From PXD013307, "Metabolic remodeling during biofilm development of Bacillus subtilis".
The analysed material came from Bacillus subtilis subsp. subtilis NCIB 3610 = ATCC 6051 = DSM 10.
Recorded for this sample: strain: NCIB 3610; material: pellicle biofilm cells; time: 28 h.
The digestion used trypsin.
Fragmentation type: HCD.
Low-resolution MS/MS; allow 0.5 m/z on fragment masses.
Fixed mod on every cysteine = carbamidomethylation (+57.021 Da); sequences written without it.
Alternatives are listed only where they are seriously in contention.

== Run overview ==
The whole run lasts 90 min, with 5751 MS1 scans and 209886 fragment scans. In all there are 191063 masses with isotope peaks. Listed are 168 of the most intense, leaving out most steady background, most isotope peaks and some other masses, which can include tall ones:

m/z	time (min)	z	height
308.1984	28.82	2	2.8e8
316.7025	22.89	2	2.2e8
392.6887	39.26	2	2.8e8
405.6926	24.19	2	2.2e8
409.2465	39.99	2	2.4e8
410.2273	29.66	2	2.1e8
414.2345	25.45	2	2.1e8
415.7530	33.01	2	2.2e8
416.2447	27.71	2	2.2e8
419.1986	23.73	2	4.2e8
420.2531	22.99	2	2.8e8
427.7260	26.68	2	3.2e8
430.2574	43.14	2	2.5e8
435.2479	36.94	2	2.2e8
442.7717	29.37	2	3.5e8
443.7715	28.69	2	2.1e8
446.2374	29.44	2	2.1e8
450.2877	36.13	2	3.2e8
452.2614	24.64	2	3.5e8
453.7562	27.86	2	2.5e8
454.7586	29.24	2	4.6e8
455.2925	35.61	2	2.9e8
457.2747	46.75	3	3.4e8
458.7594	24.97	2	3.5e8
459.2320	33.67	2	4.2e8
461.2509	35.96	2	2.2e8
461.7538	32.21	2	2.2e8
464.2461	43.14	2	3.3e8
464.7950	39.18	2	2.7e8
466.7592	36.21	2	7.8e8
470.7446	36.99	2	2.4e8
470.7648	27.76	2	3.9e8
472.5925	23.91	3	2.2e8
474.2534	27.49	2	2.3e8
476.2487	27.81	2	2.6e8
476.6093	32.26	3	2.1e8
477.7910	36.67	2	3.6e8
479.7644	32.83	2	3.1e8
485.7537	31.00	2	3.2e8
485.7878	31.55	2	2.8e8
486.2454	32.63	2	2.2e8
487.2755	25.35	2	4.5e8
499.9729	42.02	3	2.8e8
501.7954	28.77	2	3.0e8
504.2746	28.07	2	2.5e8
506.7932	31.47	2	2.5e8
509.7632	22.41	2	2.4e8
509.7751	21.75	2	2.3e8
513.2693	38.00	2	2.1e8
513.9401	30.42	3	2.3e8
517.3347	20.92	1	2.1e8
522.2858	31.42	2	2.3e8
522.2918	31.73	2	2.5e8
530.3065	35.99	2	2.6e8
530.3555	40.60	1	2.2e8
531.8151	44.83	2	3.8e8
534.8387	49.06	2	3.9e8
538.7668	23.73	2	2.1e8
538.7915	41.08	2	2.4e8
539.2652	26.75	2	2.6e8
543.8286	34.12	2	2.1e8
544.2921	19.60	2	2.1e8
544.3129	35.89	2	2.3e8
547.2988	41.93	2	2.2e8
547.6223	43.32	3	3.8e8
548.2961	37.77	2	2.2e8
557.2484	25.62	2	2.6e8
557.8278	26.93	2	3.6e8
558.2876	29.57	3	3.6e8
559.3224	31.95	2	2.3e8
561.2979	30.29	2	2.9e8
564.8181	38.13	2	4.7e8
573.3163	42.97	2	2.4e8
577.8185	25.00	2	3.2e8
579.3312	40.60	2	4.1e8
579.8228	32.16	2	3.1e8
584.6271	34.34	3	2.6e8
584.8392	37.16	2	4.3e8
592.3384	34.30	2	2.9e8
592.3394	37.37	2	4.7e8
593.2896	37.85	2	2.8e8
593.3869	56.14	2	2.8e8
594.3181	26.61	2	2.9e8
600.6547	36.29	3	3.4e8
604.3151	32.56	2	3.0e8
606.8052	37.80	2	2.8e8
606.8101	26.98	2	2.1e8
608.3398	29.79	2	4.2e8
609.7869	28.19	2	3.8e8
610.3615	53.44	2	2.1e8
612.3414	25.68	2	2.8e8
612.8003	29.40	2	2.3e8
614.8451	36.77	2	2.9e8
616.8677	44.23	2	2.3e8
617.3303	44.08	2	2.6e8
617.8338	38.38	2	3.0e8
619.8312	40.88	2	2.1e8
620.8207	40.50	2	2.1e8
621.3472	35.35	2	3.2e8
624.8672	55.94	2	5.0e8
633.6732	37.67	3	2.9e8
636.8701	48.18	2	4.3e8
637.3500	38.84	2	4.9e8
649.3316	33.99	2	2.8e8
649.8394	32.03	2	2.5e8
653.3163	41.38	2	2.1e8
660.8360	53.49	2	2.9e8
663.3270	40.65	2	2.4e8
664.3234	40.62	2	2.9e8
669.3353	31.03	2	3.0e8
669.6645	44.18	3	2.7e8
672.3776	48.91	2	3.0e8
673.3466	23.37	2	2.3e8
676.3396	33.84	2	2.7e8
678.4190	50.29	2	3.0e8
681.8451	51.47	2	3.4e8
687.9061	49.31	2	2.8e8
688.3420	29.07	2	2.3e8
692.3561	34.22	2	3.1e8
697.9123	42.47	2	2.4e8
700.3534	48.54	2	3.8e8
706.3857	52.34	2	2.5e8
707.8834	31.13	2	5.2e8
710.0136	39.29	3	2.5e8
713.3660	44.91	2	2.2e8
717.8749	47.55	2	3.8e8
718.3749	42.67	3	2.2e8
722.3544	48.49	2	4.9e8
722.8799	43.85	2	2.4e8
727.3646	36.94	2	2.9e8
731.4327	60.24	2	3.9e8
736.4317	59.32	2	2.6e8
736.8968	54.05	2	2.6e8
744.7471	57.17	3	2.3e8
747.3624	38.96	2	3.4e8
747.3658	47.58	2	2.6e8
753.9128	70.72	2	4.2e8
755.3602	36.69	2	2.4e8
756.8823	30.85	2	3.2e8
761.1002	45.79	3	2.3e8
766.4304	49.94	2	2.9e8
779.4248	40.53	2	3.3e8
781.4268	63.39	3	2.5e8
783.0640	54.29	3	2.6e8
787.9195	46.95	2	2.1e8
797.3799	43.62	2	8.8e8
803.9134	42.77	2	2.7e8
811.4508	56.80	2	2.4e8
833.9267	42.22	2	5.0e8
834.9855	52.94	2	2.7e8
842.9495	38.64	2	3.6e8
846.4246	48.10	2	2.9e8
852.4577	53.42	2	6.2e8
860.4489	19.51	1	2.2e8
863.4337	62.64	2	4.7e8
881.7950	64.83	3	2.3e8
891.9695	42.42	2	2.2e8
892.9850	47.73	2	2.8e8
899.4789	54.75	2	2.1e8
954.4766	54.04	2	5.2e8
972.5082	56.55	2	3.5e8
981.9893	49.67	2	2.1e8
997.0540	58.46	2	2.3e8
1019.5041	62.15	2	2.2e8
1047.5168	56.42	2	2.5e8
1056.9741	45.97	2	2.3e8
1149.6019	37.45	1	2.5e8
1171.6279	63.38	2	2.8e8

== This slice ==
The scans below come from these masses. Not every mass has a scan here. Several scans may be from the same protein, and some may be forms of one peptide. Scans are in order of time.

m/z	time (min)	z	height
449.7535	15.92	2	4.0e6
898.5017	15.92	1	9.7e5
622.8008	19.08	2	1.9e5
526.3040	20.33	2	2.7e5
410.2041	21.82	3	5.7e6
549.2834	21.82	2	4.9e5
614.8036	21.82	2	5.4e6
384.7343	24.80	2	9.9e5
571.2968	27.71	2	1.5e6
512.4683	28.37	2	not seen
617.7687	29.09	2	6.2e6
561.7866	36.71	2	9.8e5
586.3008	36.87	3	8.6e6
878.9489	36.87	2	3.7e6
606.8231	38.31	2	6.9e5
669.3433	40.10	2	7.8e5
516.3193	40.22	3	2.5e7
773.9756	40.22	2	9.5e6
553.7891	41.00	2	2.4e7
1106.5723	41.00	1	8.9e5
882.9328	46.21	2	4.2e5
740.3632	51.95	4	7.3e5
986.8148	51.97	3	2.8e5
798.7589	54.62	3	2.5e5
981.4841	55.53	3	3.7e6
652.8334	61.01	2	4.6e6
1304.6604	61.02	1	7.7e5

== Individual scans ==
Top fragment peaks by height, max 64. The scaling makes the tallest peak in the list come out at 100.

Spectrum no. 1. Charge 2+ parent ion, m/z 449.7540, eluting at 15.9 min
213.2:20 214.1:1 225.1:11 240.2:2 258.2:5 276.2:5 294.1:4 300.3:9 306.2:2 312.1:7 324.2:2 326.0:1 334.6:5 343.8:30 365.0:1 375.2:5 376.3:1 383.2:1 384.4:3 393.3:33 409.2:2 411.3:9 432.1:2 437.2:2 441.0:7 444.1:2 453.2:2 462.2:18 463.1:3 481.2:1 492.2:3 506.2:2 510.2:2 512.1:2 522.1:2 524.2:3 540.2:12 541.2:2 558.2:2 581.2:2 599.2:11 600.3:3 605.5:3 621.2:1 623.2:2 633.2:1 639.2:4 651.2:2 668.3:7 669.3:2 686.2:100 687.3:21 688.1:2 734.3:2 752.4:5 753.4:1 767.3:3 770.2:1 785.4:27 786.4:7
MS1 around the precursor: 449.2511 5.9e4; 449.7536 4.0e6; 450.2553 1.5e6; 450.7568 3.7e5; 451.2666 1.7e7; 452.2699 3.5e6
Candidate peptides:
#1 IVSHSVEK	0.99
From: Peptide deformylase 2 (defB, Q45495)
Peak assignments: 276.2 (y_2); 375.2 (y_3); 462.2 (y_4); 599.2 (y_5); 686.2 (y_6); 343.8 (y_6(2+)); 785.4 (y_7); 393.3 (y_7(2+)); 213.2 (b_2); 437.2 (b_4); 524.2 (b_5); 623.2 (b_6); 752.4 (b_7); 258.2 (y_2-18); 668.3 (y_6-18); 767.3 (y_7-18); 300.3 (b_3 or y_5(2+)); 376.3 (y_3 M+1); 463.1 (y_4 M+1); 600.3 (y_5 M+1); 687.3 (y_6 M+1); 753.4 (b_7 M+1); 786.4 (y_7 M+1)

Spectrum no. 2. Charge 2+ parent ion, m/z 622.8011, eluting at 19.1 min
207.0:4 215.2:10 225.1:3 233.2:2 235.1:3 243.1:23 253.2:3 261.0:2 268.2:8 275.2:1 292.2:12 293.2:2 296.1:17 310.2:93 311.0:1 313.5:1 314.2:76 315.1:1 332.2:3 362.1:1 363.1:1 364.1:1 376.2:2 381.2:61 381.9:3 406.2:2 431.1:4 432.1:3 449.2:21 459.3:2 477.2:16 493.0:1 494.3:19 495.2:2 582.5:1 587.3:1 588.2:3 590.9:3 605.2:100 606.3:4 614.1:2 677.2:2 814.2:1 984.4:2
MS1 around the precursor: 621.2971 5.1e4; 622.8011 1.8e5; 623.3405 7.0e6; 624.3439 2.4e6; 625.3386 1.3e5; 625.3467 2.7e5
Candidate peptides:
#1 M(ox)IAVHAEDASGK	0.99
From: Peptide deformylase 2 (defB, Q45495)
Peak assignments: 477.2 (y_5); 332.2 (b_3); 431.1 (b_4); 459.3 (y_5-18); 588.2 (y_6-18); 243.1 (b_2-18); 314.2 (b_3-18); 233.2 (a_2)

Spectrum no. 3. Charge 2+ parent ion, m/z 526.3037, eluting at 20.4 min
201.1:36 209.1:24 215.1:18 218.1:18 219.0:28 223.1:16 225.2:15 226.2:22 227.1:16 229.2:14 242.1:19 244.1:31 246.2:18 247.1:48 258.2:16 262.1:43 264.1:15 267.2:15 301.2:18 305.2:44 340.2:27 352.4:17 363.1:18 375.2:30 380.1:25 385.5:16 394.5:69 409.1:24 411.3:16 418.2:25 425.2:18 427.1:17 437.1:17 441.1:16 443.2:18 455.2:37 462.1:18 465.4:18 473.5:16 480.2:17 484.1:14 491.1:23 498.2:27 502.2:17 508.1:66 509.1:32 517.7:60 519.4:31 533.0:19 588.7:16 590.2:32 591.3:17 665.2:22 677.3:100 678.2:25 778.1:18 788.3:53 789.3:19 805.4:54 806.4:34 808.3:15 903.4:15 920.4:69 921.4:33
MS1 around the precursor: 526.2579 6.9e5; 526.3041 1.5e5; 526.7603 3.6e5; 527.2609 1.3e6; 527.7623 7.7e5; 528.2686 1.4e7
Candidate peptides: not identified

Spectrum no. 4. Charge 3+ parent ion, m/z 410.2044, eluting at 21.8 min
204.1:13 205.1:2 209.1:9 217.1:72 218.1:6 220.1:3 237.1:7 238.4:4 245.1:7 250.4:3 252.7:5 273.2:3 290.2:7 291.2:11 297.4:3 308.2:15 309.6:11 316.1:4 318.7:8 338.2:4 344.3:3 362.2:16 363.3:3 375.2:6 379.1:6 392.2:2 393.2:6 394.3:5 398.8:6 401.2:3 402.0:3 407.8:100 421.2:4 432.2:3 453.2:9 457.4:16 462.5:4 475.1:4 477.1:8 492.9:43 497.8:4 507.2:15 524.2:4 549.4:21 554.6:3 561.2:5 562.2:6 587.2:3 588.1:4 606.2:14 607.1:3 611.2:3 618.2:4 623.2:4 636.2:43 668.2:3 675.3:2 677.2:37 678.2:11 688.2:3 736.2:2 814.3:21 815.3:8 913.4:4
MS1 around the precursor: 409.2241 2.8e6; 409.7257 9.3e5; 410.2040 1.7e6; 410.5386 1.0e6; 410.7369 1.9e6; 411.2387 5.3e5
Candidate peptides:
#1 MIAVHAEDASGK	0.99
From: Peptide deformylase 2 (defB, Q45495)
Peak assignments: 204.1 (y_2); 291.2 (y_3); 362.2 (y_4); 477.1 (y_5); 606.2 (y_6); 677.2 (y_7); 814.3 (y_8); 407.8 (y_8(2+)); 913.4 (y_9); 457.4 (y_9(2+)); 492.9 (y_10(2+)); 549.4 (y_11(2+)); 245.1 (b_2); 316.1 (b_3); 273.2 (y_3-18); 217.1 (a_2); 363.3 (y_4 M+1); 607.1 (y_6 M+1); 678.2 (y_7 M+1); 815.3 (y_8 M+1)

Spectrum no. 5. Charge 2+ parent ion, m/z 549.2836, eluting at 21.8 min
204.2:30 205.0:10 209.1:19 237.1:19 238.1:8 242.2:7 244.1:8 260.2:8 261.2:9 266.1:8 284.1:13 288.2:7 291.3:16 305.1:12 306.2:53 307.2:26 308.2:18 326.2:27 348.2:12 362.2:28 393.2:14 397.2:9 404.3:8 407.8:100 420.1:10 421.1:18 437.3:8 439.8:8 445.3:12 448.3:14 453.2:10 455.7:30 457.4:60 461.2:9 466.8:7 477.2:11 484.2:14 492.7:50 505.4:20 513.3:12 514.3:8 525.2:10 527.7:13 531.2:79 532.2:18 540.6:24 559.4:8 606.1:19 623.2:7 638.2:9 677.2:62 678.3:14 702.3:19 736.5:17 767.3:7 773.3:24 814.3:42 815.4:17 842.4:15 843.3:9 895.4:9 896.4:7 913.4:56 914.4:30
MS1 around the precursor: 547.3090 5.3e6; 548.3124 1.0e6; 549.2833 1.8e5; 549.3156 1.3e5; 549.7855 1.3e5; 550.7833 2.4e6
Relative to scan 4, this peptide measures about 131.04 Da lighter. The two peak together, so the shorter may have broken off the longer in the ion source. The peaks in common include that scan's y_5, y_6, y_7, y_8, y_8(2+), y_9, y_9(2+) and y_10(2+).
Candidate peptides:
#1 IAVHAEDASGK	0.99
From: Peptide deformylase 2 (defB, Q45495)
Peak assignments: 204.2 (y_2); 291.3 (y_3); 362.2 (y_4); 477.2 (y_5); 606.1 (y_6); 677.2 (y_7); 814.3 (y_8); 407.8 (y_8(2+)); 913.4 (y_9); 457.4 (y_9(2+)); 492.7 (y_10(2+)); 284.1 (b_3); 421.1 (b_4); 736.5 (b_7); 895.4 (y_9-18); 266.1 (b_3-18); 393.2 (a_4); 540.6 (p-18(2+)); 678.3 (y_7 M+1); 815.4 (y_8 M+1); 914.4 (y_9 M+1)

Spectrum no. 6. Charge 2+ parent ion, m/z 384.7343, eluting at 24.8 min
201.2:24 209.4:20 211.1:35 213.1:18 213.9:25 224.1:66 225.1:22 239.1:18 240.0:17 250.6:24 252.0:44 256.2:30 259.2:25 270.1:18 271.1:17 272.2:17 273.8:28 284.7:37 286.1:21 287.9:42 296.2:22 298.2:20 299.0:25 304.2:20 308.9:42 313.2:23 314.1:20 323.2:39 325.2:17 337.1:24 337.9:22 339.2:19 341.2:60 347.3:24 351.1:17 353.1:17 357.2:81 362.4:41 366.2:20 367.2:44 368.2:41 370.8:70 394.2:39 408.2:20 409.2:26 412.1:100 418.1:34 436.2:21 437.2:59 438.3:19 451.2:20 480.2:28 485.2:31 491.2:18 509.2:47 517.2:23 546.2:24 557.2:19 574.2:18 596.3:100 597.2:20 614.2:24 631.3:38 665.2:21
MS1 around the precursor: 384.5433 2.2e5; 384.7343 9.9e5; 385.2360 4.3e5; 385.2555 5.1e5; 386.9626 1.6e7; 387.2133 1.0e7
Candidate peptides:
#1 NPSIPLK	0.30
From: Iturin A synthetase B (ituB, B3TLA2), if the peptide is right
Peak assignments: 357.2 (y_3); 557.2 (y_5); 299.0 (b_3); 412.1 (b_4); 509.2 (b_5); 491.2 (b_5-18)

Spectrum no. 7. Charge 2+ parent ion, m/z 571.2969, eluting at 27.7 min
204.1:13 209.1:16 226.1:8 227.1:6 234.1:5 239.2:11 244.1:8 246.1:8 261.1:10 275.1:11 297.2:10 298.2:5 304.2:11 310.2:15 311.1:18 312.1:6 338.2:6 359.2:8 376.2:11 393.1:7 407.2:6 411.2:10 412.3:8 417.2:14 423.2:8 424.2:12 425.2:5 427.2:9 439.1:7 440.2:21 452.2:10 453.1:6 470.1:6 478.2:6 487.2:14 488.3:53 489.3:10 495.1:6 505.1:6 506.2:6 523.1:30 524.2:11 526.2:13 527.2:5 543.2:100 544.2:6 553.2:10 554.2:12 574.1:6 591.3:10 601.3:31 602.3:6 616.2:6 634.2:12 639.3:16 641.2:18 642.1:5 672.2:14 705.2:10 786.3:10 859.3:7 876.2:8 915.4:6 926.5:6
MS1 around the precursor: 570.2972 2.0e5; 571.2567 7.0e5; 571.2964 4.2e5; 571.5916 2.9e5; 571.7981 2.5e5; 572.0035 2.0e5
Candidate peptides:
#1 EPENAIAIER	0.99
From: Peptide deformylase 2 (defB, Q45495)
Peak assignments: 304.2 (y_2); 417.2 (y_3); 488.3 (y_4); 601.3 (y_5); 672.2 (y_6); 786.3 (y_7); 915.4 (y_8); 227.1 (b_2); 470.1 (b_4); 209.1 (b_2-18); 338.2 (b_3-18); 452.2 (b_4-18); 523.1 (b_5-18); 489.3 (y_4 M+1); 602.3 (y_5 M+1)

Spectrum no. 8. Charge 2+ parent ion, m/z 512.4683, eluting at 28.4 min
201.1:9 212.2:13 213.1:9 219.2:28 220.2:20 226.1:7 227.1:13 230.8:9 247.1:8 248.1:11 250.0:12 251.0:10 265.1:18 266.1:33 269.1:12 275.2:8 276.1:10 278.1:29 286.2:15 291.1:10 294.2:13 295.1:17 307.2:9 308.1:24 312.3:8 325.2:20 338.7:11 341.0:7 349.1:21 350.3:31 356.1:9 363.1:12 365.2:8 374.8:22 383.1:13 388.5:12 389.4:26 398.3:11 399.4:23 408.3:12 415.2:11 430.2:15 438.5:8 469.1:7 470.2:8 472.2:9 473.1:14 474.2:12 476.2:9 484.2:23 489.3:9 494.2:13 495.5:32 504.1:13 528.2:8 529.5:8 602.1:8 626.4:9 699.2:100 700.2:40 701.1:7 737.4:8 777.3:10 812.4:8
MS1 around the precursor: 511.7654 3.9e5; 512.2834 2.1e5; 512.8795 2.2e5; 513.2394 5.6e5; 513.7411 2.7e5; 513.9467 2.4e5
Candidate peptides: none found

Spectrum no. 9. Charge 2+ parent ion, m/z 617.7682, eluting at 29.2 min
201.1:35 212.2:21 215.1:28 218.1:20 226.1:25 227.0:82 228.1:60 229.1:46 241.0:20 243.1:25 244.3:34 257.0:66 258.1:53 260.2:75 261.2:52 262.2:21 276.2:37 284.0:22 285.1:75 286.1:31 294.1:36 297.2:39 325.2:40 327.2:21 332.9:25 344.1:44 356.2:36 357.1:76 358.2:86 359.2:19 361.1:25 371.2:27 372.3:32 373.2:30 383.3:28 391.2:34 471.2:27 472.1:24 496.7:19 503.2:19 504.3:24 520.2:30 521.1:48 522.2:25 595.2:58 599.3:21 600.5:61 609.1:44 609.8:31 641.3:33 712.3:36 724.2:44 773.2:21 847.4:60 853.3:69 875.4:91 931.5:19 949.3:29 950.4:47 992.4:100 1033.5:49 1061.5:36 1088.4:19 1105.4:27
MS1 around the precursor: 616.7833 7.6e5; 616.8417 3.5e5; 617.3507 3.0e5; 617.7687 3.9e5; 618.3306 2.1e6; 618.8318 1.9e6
Candidate peptides: unknown

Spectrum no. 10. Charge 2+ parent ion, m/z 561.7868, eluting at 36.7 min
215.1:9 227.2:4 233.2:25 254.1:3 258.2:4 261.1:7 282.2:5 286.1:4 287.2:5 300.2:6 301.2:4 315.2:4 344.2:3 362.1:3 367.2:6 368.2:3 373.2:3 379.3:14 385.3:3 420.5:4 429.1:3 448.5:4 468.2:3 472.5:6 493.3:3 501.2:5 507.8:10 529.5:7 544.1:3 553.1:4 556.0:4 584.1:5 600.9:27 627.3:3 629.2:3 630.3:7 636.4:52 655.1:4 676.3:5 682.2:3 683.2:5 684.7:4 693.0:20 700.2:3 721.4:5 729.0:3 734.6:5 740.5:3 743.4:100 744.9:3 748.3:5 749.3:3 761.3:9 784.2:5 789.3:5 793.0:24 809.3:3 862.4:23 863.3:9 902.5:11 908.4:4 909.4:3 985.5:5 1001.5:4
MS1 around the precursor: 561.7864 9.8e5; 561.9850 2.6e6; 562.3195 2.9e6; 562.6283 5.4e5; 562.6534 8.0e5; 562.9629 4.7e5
Candidate peptides:
#1 M(ox)ITMENIVR	0.90
From: Peptide deformylase 2 (defB, Q45495)
Peak assignments: 501.2 (y_4); 630.3 (y_5); 761.3 (y_6); 862.4 (y_7); 261.1 (b_2); 362.1 (b_3); 493.3 (b_4); 344.2 (b_3-18); 233.2 (a_2); 863.3 (y_7 M+1)

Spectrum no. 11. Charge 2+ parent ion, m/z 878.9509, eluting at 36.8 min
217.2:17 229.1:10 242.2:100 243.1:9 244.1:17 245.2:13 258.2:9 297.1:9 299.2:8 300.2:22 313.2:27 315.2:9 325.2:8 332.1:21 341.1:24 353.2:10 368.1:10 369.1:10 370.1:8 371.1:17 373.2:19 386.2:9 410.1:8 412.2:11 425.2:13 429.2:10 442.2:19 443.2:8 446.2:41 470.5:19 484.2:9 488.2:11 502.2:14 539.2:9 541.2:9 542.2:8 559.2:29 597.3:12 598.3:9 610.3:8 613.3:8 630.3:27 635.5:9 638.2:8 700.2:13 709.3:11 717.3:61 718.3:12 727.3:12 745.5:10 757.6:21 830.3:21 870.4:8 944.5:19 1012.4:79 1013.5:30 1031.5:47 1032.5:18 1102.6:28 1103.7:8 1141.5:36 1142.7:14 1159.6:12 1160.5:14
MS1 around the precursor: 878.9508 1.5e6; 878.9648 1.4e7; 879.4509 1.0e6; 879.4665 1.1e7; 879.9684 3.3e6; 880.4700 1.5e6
Candidate peptides:
#1 ENPFKEPENAIAIER	0.98
From: Peptide deformylase 2 (defB, Q45495)
Peak assignments: 1012.4 (y_9); 1141.5 (y_10); 757.6 (y_13(2+)); 244.1 (b_2); 341.1 (b_3); 745.5 (b_6); 727.3 (b_6-18); 313.2 (a_3); 717.3 (a_6); 488.2 (b_4 or y_4); 635.5 (y_11(2+) or b_11(2+)); 1013.5 (y_9 M+1); 1142.7 (y_10 M+1)

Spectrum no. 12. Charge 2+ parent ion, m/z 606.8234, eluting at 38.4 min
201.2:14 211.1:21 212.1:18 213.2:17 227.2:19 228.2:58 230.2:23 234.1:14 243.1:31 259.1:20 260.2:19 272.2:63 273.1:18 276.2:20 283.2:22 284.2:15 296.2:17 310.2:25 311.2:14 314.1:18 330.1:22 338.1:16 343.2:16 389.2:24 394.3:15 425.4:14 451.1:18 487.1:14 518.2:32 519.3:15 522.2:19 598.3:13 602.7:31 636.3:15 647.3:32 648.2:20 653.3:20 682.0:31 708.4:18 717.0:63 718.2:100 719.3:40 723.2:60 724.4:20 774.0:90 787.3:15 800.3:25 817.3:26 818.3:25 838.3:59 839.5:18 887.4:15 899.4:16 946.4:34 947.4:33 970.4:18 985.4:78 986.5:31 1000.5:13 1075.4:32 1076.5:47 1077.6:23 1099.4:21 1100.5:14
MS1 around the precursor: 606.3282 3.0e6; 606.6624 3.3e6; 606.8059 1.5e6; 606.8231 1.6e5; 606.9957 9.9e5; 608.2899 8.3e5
Candidate peptides:
#1 NQAVFTIYRT	0.60
From: Uncharacterized protein YpmA (ypmA, P54395), if the peptide is right
Peak assignments: 276.2 (y_2); 653.3 (y_5); 800.3 (y_6); 899.4 (y_7); 970.4 (y_8); 243.1 (b_2); 314.1 (b_3); 259.1 (y_2-17); 636.3 (y_5-17); 296.2 (b_3-18); 1075.4 (b_9-18)

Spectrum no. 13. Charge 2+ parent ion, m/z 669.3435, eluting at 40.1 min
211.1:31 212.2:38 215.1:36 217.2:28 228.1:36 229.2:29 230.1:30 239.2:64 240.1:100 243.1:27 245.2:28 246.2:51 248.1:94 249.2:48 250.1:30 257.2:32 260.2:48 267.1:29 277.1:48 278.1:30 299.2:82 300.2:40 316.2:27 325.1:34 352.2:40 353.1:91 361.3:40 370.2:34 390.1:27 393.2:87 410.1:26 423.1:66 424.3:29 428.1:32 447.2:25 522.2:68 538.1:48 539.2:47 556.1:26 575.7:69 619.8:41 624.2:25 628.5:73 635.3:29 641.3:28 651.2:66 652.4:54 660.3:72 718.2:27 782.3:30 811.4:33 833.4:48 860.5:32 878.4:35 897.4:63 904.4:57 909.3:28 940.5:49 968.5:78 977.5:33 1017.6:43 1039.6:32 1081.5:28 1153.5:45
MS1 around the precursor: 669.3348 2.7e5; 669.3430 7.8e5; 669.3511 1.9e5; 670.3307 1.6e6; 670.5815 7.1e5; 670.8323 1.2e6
Candidate peptides:
#1 QQLADM(ox)IEFVK	0.99
From: Peptide deformylase 2 (defB, Q45495)
Peak assignments: 246.2 (y_2); 393.2 (y_3); 522.2 (y_4); 635.3 (y_5); 782.3 (y_6); 897.4 (y_7); 968.5 (y_8); 1081.5 (y_9); 257.2 (b_2); 370.2 (b_3); 228.1 (y_2-18); 240.1 (b_2-17); 352.2 (b_3-18); 660.3 (p-18(2+))

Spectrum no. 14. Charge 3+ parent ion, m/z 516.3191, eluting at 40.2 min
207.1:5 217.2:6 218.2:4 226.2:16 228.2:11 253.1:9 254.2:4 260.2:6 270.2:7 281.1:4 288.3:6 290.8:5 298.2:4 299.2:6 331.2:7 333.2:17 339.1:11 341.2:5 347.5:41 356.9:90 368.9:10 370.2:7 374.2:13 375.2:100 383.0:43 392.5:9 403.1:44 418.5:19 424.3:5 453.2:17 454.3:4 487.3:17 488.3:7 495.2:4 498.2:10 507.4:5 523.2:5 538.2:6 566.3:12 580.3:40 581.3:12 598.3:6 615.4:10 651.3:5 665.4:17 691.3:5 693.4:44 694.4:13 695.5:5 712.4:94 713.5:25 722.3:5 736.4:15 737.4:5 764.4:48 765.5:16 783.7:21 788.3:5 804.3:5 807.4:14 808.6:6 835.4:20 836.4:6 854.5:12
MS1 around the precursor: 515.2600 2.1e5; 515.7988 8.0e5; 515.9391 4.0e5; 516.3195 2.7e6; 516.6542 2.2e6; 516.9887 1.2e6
Candidate peptides:
#1 LRPGVGLAAPQINIK	0.99
From: Peptide deformylase 2 (defB, Q45495)
Peak assignments: 260.2 (y_2); 374.2 (y_3); 487.3 (y_4); 615.4 (y_5); 712.4 (y_6); 356.9 (y_6(2+)); 392.5 (y_7(2+)); 854.5 (y_8); 270.2 (b_2); 424.3 (b_4); 523.2 (b_5); 580.3 (b_6); 693.4 (b_7); 347.5 (b_7(2+)); 764.4 (b_8); 383.0 (b_8(2+)); 835.4 (b_9); 418.5 (b_9(2+)); 598.3 (y_5-17); 253.1 (b_2-17); 488.3 (y_4 M+1); 581.3 (b_6 M+1); 694.4 (b_7 M+1); 713.5 (y_6 M+1); 765.5 (b_8 M+1); 836.4 (b_9 M+1)

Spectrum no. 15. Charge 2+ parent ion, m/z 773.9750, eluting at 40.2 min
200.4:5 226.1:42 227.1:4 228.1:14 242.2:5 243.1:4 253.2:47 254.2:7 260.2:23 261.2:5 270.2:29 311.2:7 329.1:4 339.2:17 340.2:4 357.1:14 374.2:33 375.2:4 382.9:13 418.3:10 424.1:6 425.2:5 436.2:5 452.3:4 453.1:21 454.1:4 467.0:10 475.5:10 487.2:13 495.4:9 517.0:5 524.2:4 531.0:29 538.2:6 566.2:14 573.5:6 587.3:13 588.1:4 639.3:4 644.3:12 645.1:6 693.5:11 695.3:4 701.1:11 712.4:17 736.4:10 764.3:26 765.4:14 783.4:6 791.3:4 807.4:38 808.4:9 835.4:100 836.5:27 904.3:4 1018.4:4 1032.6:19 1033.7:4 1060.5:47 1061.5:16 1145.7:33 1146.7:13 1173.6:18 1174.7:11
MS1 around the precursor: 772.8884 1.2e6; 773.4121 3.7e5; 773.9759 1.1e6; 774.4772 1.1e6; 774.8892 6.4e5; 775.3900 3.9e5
Same neutral mass as scan 14, in a different charge state and at about the same time. The peaks in common include scan 14's b_8, b_8(2+), b_9, b_9(2+), y_2, y_3, y_4 and y_6.
Candidate peptides:
#1 LRPGVGLAAPQINIK	0.99
From: Peptide deformylase 2 (defB, Q45495)
Peak assignments: 260.2 (y_2); 374.2 (y_3); 487.2 (y_4); 712.4 (y_6); 783.4 (y_7); 639.3 (y_13(2+)); 270.2 (b_2); 424.1 (b_4); 693.5 (b_7); 764.3 (b_8); 382.9 (b_8(2+)); 835.4 (b_9); 418.3 (b_9(2+)); 1060.5 (b_11); 1173.6 (b_12); 587.3 (b_12(2+)); 644.3 (b_13(2+)); 357.1 (y_3-17); 695.3 (y_6-17); 253.2 (b_2-17); 339.2 (a_3); 495.4 (a_5); 736.4 (a_8); 1032.6 (a_11); 1145.7 (a_12); 375.2 (y_3 M+1); 765.4 (b_8 M+1); 836.5 (b_9 M+1); 1061.5 (b_11 M+1); 1174.7 (b_12 M+1)

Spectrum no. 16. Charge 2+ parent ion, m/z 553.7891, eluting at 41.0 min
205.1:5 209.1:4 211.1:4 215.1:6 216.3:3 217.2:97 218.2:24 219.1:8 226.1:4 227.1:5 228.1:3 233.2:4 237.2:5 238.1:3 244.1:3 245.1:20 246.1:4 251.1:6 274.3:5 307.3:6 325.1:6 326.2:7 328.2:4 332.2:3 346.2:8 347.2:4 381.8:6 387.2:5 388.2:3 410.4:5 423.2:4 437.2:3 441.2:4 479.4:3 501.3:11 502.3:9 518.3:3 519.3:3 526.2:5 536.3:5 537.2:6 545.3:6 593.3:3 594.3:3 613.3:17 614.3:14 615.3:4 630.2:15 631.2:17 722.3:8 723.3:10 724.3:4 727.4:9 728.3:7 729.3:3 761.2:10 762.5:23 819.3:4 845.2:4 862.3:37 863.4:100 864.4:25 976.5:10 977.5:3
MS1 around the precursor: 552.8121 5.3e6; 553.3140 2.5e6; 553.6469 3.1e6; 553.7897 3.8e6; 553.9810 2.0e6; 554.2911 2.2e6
Relative to scan 10, the neutral mass is about 16.00 Da lighter. Shared peaks include scan 10's y_4, y_5, y_6 and y_7. Shifted by that mass: scan 10's b_2 to 245.1, b_3 to 346.2.
Candidate peptides:
#1 MITMENIVR	0.99
From: Peptide deformylase 2 (defB, Q45495)
Peak assignments: 274.3 (y_2); 387.2 (y_3); 501.3 (y_4); 630.2 (y_5); 761.2 (y_6); 862.3 (y_7); 245.1 (b_2); 346.2 (b_3); 613.3 (y_5-17); 227.1 (b_2-18); 328.2 (b_3-18); 217.2 (a_2)

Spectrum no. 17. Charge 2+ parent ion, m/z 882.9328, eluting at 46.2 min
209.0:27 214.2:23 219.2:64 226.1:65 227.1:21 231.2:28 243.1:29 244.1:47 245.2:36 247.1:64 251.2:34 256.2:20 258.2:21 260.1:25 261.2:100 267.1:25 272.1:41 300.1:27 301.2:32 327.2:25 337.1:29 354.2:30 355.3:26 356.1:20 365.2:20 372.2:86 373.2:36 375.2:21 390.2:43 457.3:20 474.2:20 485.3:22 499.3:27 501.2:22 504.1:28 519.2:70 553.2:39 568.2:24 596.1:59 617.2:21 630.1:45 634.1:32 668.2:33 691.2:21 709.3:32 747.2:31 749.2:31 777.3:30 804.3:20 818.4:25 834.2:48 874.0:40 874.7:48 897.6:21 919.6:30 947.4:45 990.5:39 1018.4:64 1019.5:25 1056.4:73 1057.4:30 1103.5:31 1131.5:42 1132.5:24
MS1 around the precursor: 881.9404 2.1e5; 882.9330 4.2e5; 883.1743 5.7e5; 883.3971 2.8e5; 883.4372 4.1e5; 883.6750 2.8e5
Candidate peptides:
#1 RDNLMFGLALDEENK	0.99
From: Uncharacterized protein YpmA (ypmA, P54395)
Peak assignments: 261.2 (y_2); 390.2 (y_3); 519.2 (y_4); 634.1 (y_5); 747.2 (y_6); 818.4 (y_7); 568.2 (y_10(2+)); 272.1 (b_2); 499.3 (b_4); 630.1 (b_5); 777.3 (b_6); 834.2 (b_7); 947.4 (b_8); 474.2 (b_8(2+)); 1018.4 (b_9); 1131.5 (b_10); 243.1 (y_2-18); 501.2 (y_4-18); 617.2 (y_5-17); 244.1 (a_2); 874.0 (p-18(2+)); 1019.5 (b_9 M+1); 1132.5 (b_10 M+1)

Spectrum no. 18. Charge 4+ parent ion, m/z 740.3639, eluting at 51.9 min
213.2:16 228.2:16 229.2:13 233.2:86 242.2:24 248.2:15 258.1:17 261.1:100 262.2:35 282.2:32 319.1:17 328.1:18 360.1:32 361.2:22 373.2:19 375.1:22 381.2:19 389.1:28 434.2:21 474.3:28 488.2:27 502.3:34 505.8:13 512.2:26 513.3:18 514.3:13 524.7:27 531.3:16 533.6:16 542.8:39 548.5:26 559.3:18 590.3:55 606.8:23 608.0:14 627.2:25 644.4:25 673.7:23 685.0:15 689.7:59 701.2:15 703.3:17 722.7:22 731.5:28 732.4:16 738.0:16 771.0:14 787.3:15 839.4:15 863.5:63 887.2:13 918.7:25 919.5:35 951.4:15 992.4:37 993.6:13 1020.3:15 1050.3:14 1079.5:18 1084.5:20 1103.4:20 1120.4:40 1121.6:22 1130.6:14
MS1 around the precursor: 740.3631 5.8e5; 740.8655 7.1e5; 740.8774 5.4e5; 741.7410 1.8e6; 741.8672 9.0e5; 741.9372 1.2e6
Candidate peptides:
#1 GFPAIVFQHEIDHLNGVM(ox)FYDHIDK	0.90
From: Peptide deformylase 2 (defB, Q45495)
Peak assignments: 375.1 (y_3); 512.2 (y_4); 627.2 (y_5); 1084.5 (y_8); 542.8 (y_8(2+)); 1050.3 (y_17(2+)); 373.2 (b_4)

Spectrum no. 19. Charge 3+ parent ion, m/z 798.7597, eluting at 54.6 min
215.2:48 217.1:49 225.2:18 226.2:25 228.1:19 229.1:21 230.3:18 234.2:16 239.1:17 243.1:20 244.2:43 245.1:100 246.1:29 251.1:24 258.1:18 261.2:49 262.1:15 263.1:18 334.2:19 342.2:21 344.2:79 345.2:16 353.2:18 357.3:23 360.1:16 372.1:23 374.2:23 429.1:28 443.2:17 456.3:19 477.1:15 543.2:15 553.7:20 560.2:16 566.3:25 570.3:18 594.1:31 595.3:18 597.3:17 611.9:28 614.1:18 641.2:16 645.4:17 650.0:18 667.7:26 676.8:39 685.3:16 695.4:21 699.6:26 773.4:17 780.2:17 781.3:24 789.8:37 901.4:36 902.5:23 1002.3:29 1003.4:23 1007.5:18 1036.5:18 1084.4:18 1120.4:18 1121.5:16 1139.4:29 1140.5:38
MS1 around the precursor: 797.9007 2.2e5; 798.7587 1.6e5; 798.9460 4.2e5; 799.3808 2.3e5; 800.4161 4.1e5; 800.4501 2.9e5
Candidate peptides: unassigned

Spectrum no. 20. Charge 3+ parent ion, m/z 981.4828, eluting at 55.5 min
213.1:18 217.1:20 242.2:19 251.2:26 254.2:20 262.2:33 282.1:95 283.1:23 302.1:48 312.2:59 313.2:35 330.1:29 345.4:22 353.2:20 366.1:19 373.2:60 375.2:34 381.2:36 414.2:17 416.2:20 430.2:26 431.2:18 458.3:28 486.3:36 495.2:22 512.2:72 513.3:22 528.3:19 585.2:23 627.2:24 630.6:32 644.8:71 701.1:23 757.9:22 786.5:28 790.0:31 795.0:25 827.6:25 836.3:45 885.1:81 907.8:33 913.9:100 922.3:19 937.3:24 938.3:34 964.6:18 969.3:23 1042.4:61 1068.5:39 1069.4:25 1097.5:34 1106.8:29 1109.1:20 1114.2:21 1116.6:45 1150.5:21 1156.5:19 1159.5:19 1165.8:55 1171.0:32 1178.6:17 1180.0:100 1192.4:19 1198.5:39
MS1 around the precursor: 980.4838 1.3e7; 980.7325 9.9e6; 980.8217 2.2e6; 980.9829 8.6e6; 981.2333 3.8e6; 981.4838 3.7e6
Against scan 18, this peptide measures about 16.00 Da lighter. Recurring here: scan 18's b_4, y_3, y_4 and y_5. Moved by the same mass, divided by the ion's charge: that scan's y_8 to 1068.5, y_17(2+) to 1042.4.
Candidate peptides:
#1 GFPAIVFQHEIDHLNGVMFYDHIDK	0.99
From: Peptide deformylase 2 (defB, Q45495)
Peak assignments: 262.2 (y_2); 375.2 (y_3); 512.2 (y_4); 627.2 (y_5); 937.3 (y_7); 1068.5 (y_8); 795.0 (y_13(2+)); 1042.4 (y_17(2+)); 1180.0 (y_19(2+)); 302.1 (b_3); 373.2 (b_4); 486.3 (b_5); 585.2 (b_6); 938.3 (b_17(2+)); 964.6 (y_16-18(2+)); 458.3 (a_5); 513.3 (y_4 M+1); 1069.4 (y_8 M+1)

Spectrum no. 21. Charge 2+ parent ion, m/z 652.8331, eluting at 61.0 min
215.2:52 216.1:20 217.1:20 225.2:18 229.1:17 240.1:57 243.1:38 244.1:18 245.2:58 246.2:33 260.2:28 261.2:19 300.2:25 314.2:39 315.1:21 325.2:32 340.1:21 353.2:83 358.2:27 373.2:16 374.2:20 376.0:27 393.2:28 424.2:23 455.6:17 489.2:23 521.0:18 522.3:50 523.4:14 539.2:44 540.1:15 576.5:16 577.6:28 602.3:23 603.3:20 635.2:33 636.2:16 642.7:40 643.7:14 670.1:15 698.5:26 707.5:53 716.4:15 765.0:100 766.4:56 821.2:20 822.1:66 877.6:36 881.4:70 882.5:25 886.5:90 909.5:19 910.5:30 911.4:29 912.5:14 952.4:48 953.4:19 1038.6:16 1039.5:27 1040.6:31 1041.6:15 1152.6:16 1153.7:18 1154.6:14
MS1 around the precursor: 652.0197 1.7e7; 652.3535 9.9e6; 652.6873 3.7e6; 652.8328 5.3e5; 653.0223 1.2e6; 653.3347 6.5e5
Against scan 13, this peptide measures about 33.02 Da lighter. Shared peaks include that scan's y_2, y_3, y_4 and y_5.
Candidate peptides:
#1 (pyro)-QQLADMIEFVK	0.99
From: Peptide deformylase 2 (defB, Q45495)
Peak assignments: 246.2 (y_2); 393.2 (y_3); 522.3 (y_4); 635.2 (y_5); 766.4 (y_6); 881.4 (y_7); 952.4 (y_8); 240.1 (b_2); 353.2 (b_3); 424.2 (b_4); 539.2 (b_5); 670.1 (b_6); 229.1 (y_2-17); 325.2 (a_3); 523.4 (y_4 M+1); 540.1 (b_5 M+1); 636.2 (y_5 M+1); 882.5 (y_7 M+1); 953.4 (y_8 M+1)

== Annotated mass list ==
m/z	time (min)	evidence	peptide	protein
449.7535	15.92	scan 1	IVSHSVEK	defB
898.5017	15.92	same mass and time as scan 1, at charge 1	IVSHSVEK	defB
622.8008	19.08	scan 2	M(ox)IAVHAEDASGK	defB
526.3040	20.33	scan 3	no label	-
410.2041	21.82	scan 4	MIAVHAEDASGK	defB
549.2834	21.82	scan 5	IAVHAEDASGK	defB
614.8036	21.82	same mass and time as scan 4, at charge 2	MIAVHAEDASGK	defB
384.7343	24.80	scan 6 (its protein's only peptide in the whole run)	NPSIPLK (only a guess)	ituB, if the peptide is right (rests on one peptide)
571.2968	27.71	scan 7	EPENAIAIER	defB
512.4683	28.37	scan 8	no label	-
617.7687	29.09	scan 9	no label	-
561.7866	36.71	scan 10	M(ox)ITMENIVR	defB
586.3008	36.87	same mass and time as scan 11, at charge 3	ENPFKEPENAIAIER	defB
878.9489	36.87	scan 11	ENPFKEPENAIAIER	defB
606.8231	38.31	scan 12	NQAVFTIYRT (uncertain)	ypmA, if the peptide is right
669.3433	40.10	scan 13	QQLADM(ox)IEFVK	defB
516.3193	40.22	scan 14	LRPGVGLAAPQINIK	defB
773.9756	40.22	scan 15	LRPGVGLAAPQINIK	defB
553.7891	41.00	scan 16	MITMENIVR	defB
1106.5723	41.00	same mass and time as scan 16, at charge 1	MITMENIVR	defB
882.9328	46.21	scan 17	RDNLMFGLALDEENK	ypmA
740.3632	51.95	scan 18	GFPAIVFQHEIDHLNGVM(ox)FYDHIDK	defB
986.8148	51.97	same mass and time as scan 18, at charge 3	GFPAIVFQHEIDHLNGVM(ox)FYDHIDK	defB
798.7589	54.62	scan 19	no label	-
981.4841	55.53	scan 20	GFPAIVFQHEIDHLNGVMFYDHIDK	defB
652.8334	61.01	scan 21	(pyro)-QQLADMIEFVK	defB
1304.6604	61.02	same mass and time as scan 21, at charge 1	(pyro)-QQLADMIEFVK	defB

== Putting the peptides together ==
- Scans 1, 2, 4, 5, 7, 10, 11, 13, 14, 15, 16, 18, 20 and 21: 9 peptides of Peptide deformylase 2 (defB, Q45495). These scans cover residues 1-9, 32-42, 55-69, 72-83, 94-101 and 145-184 of its 184 residues.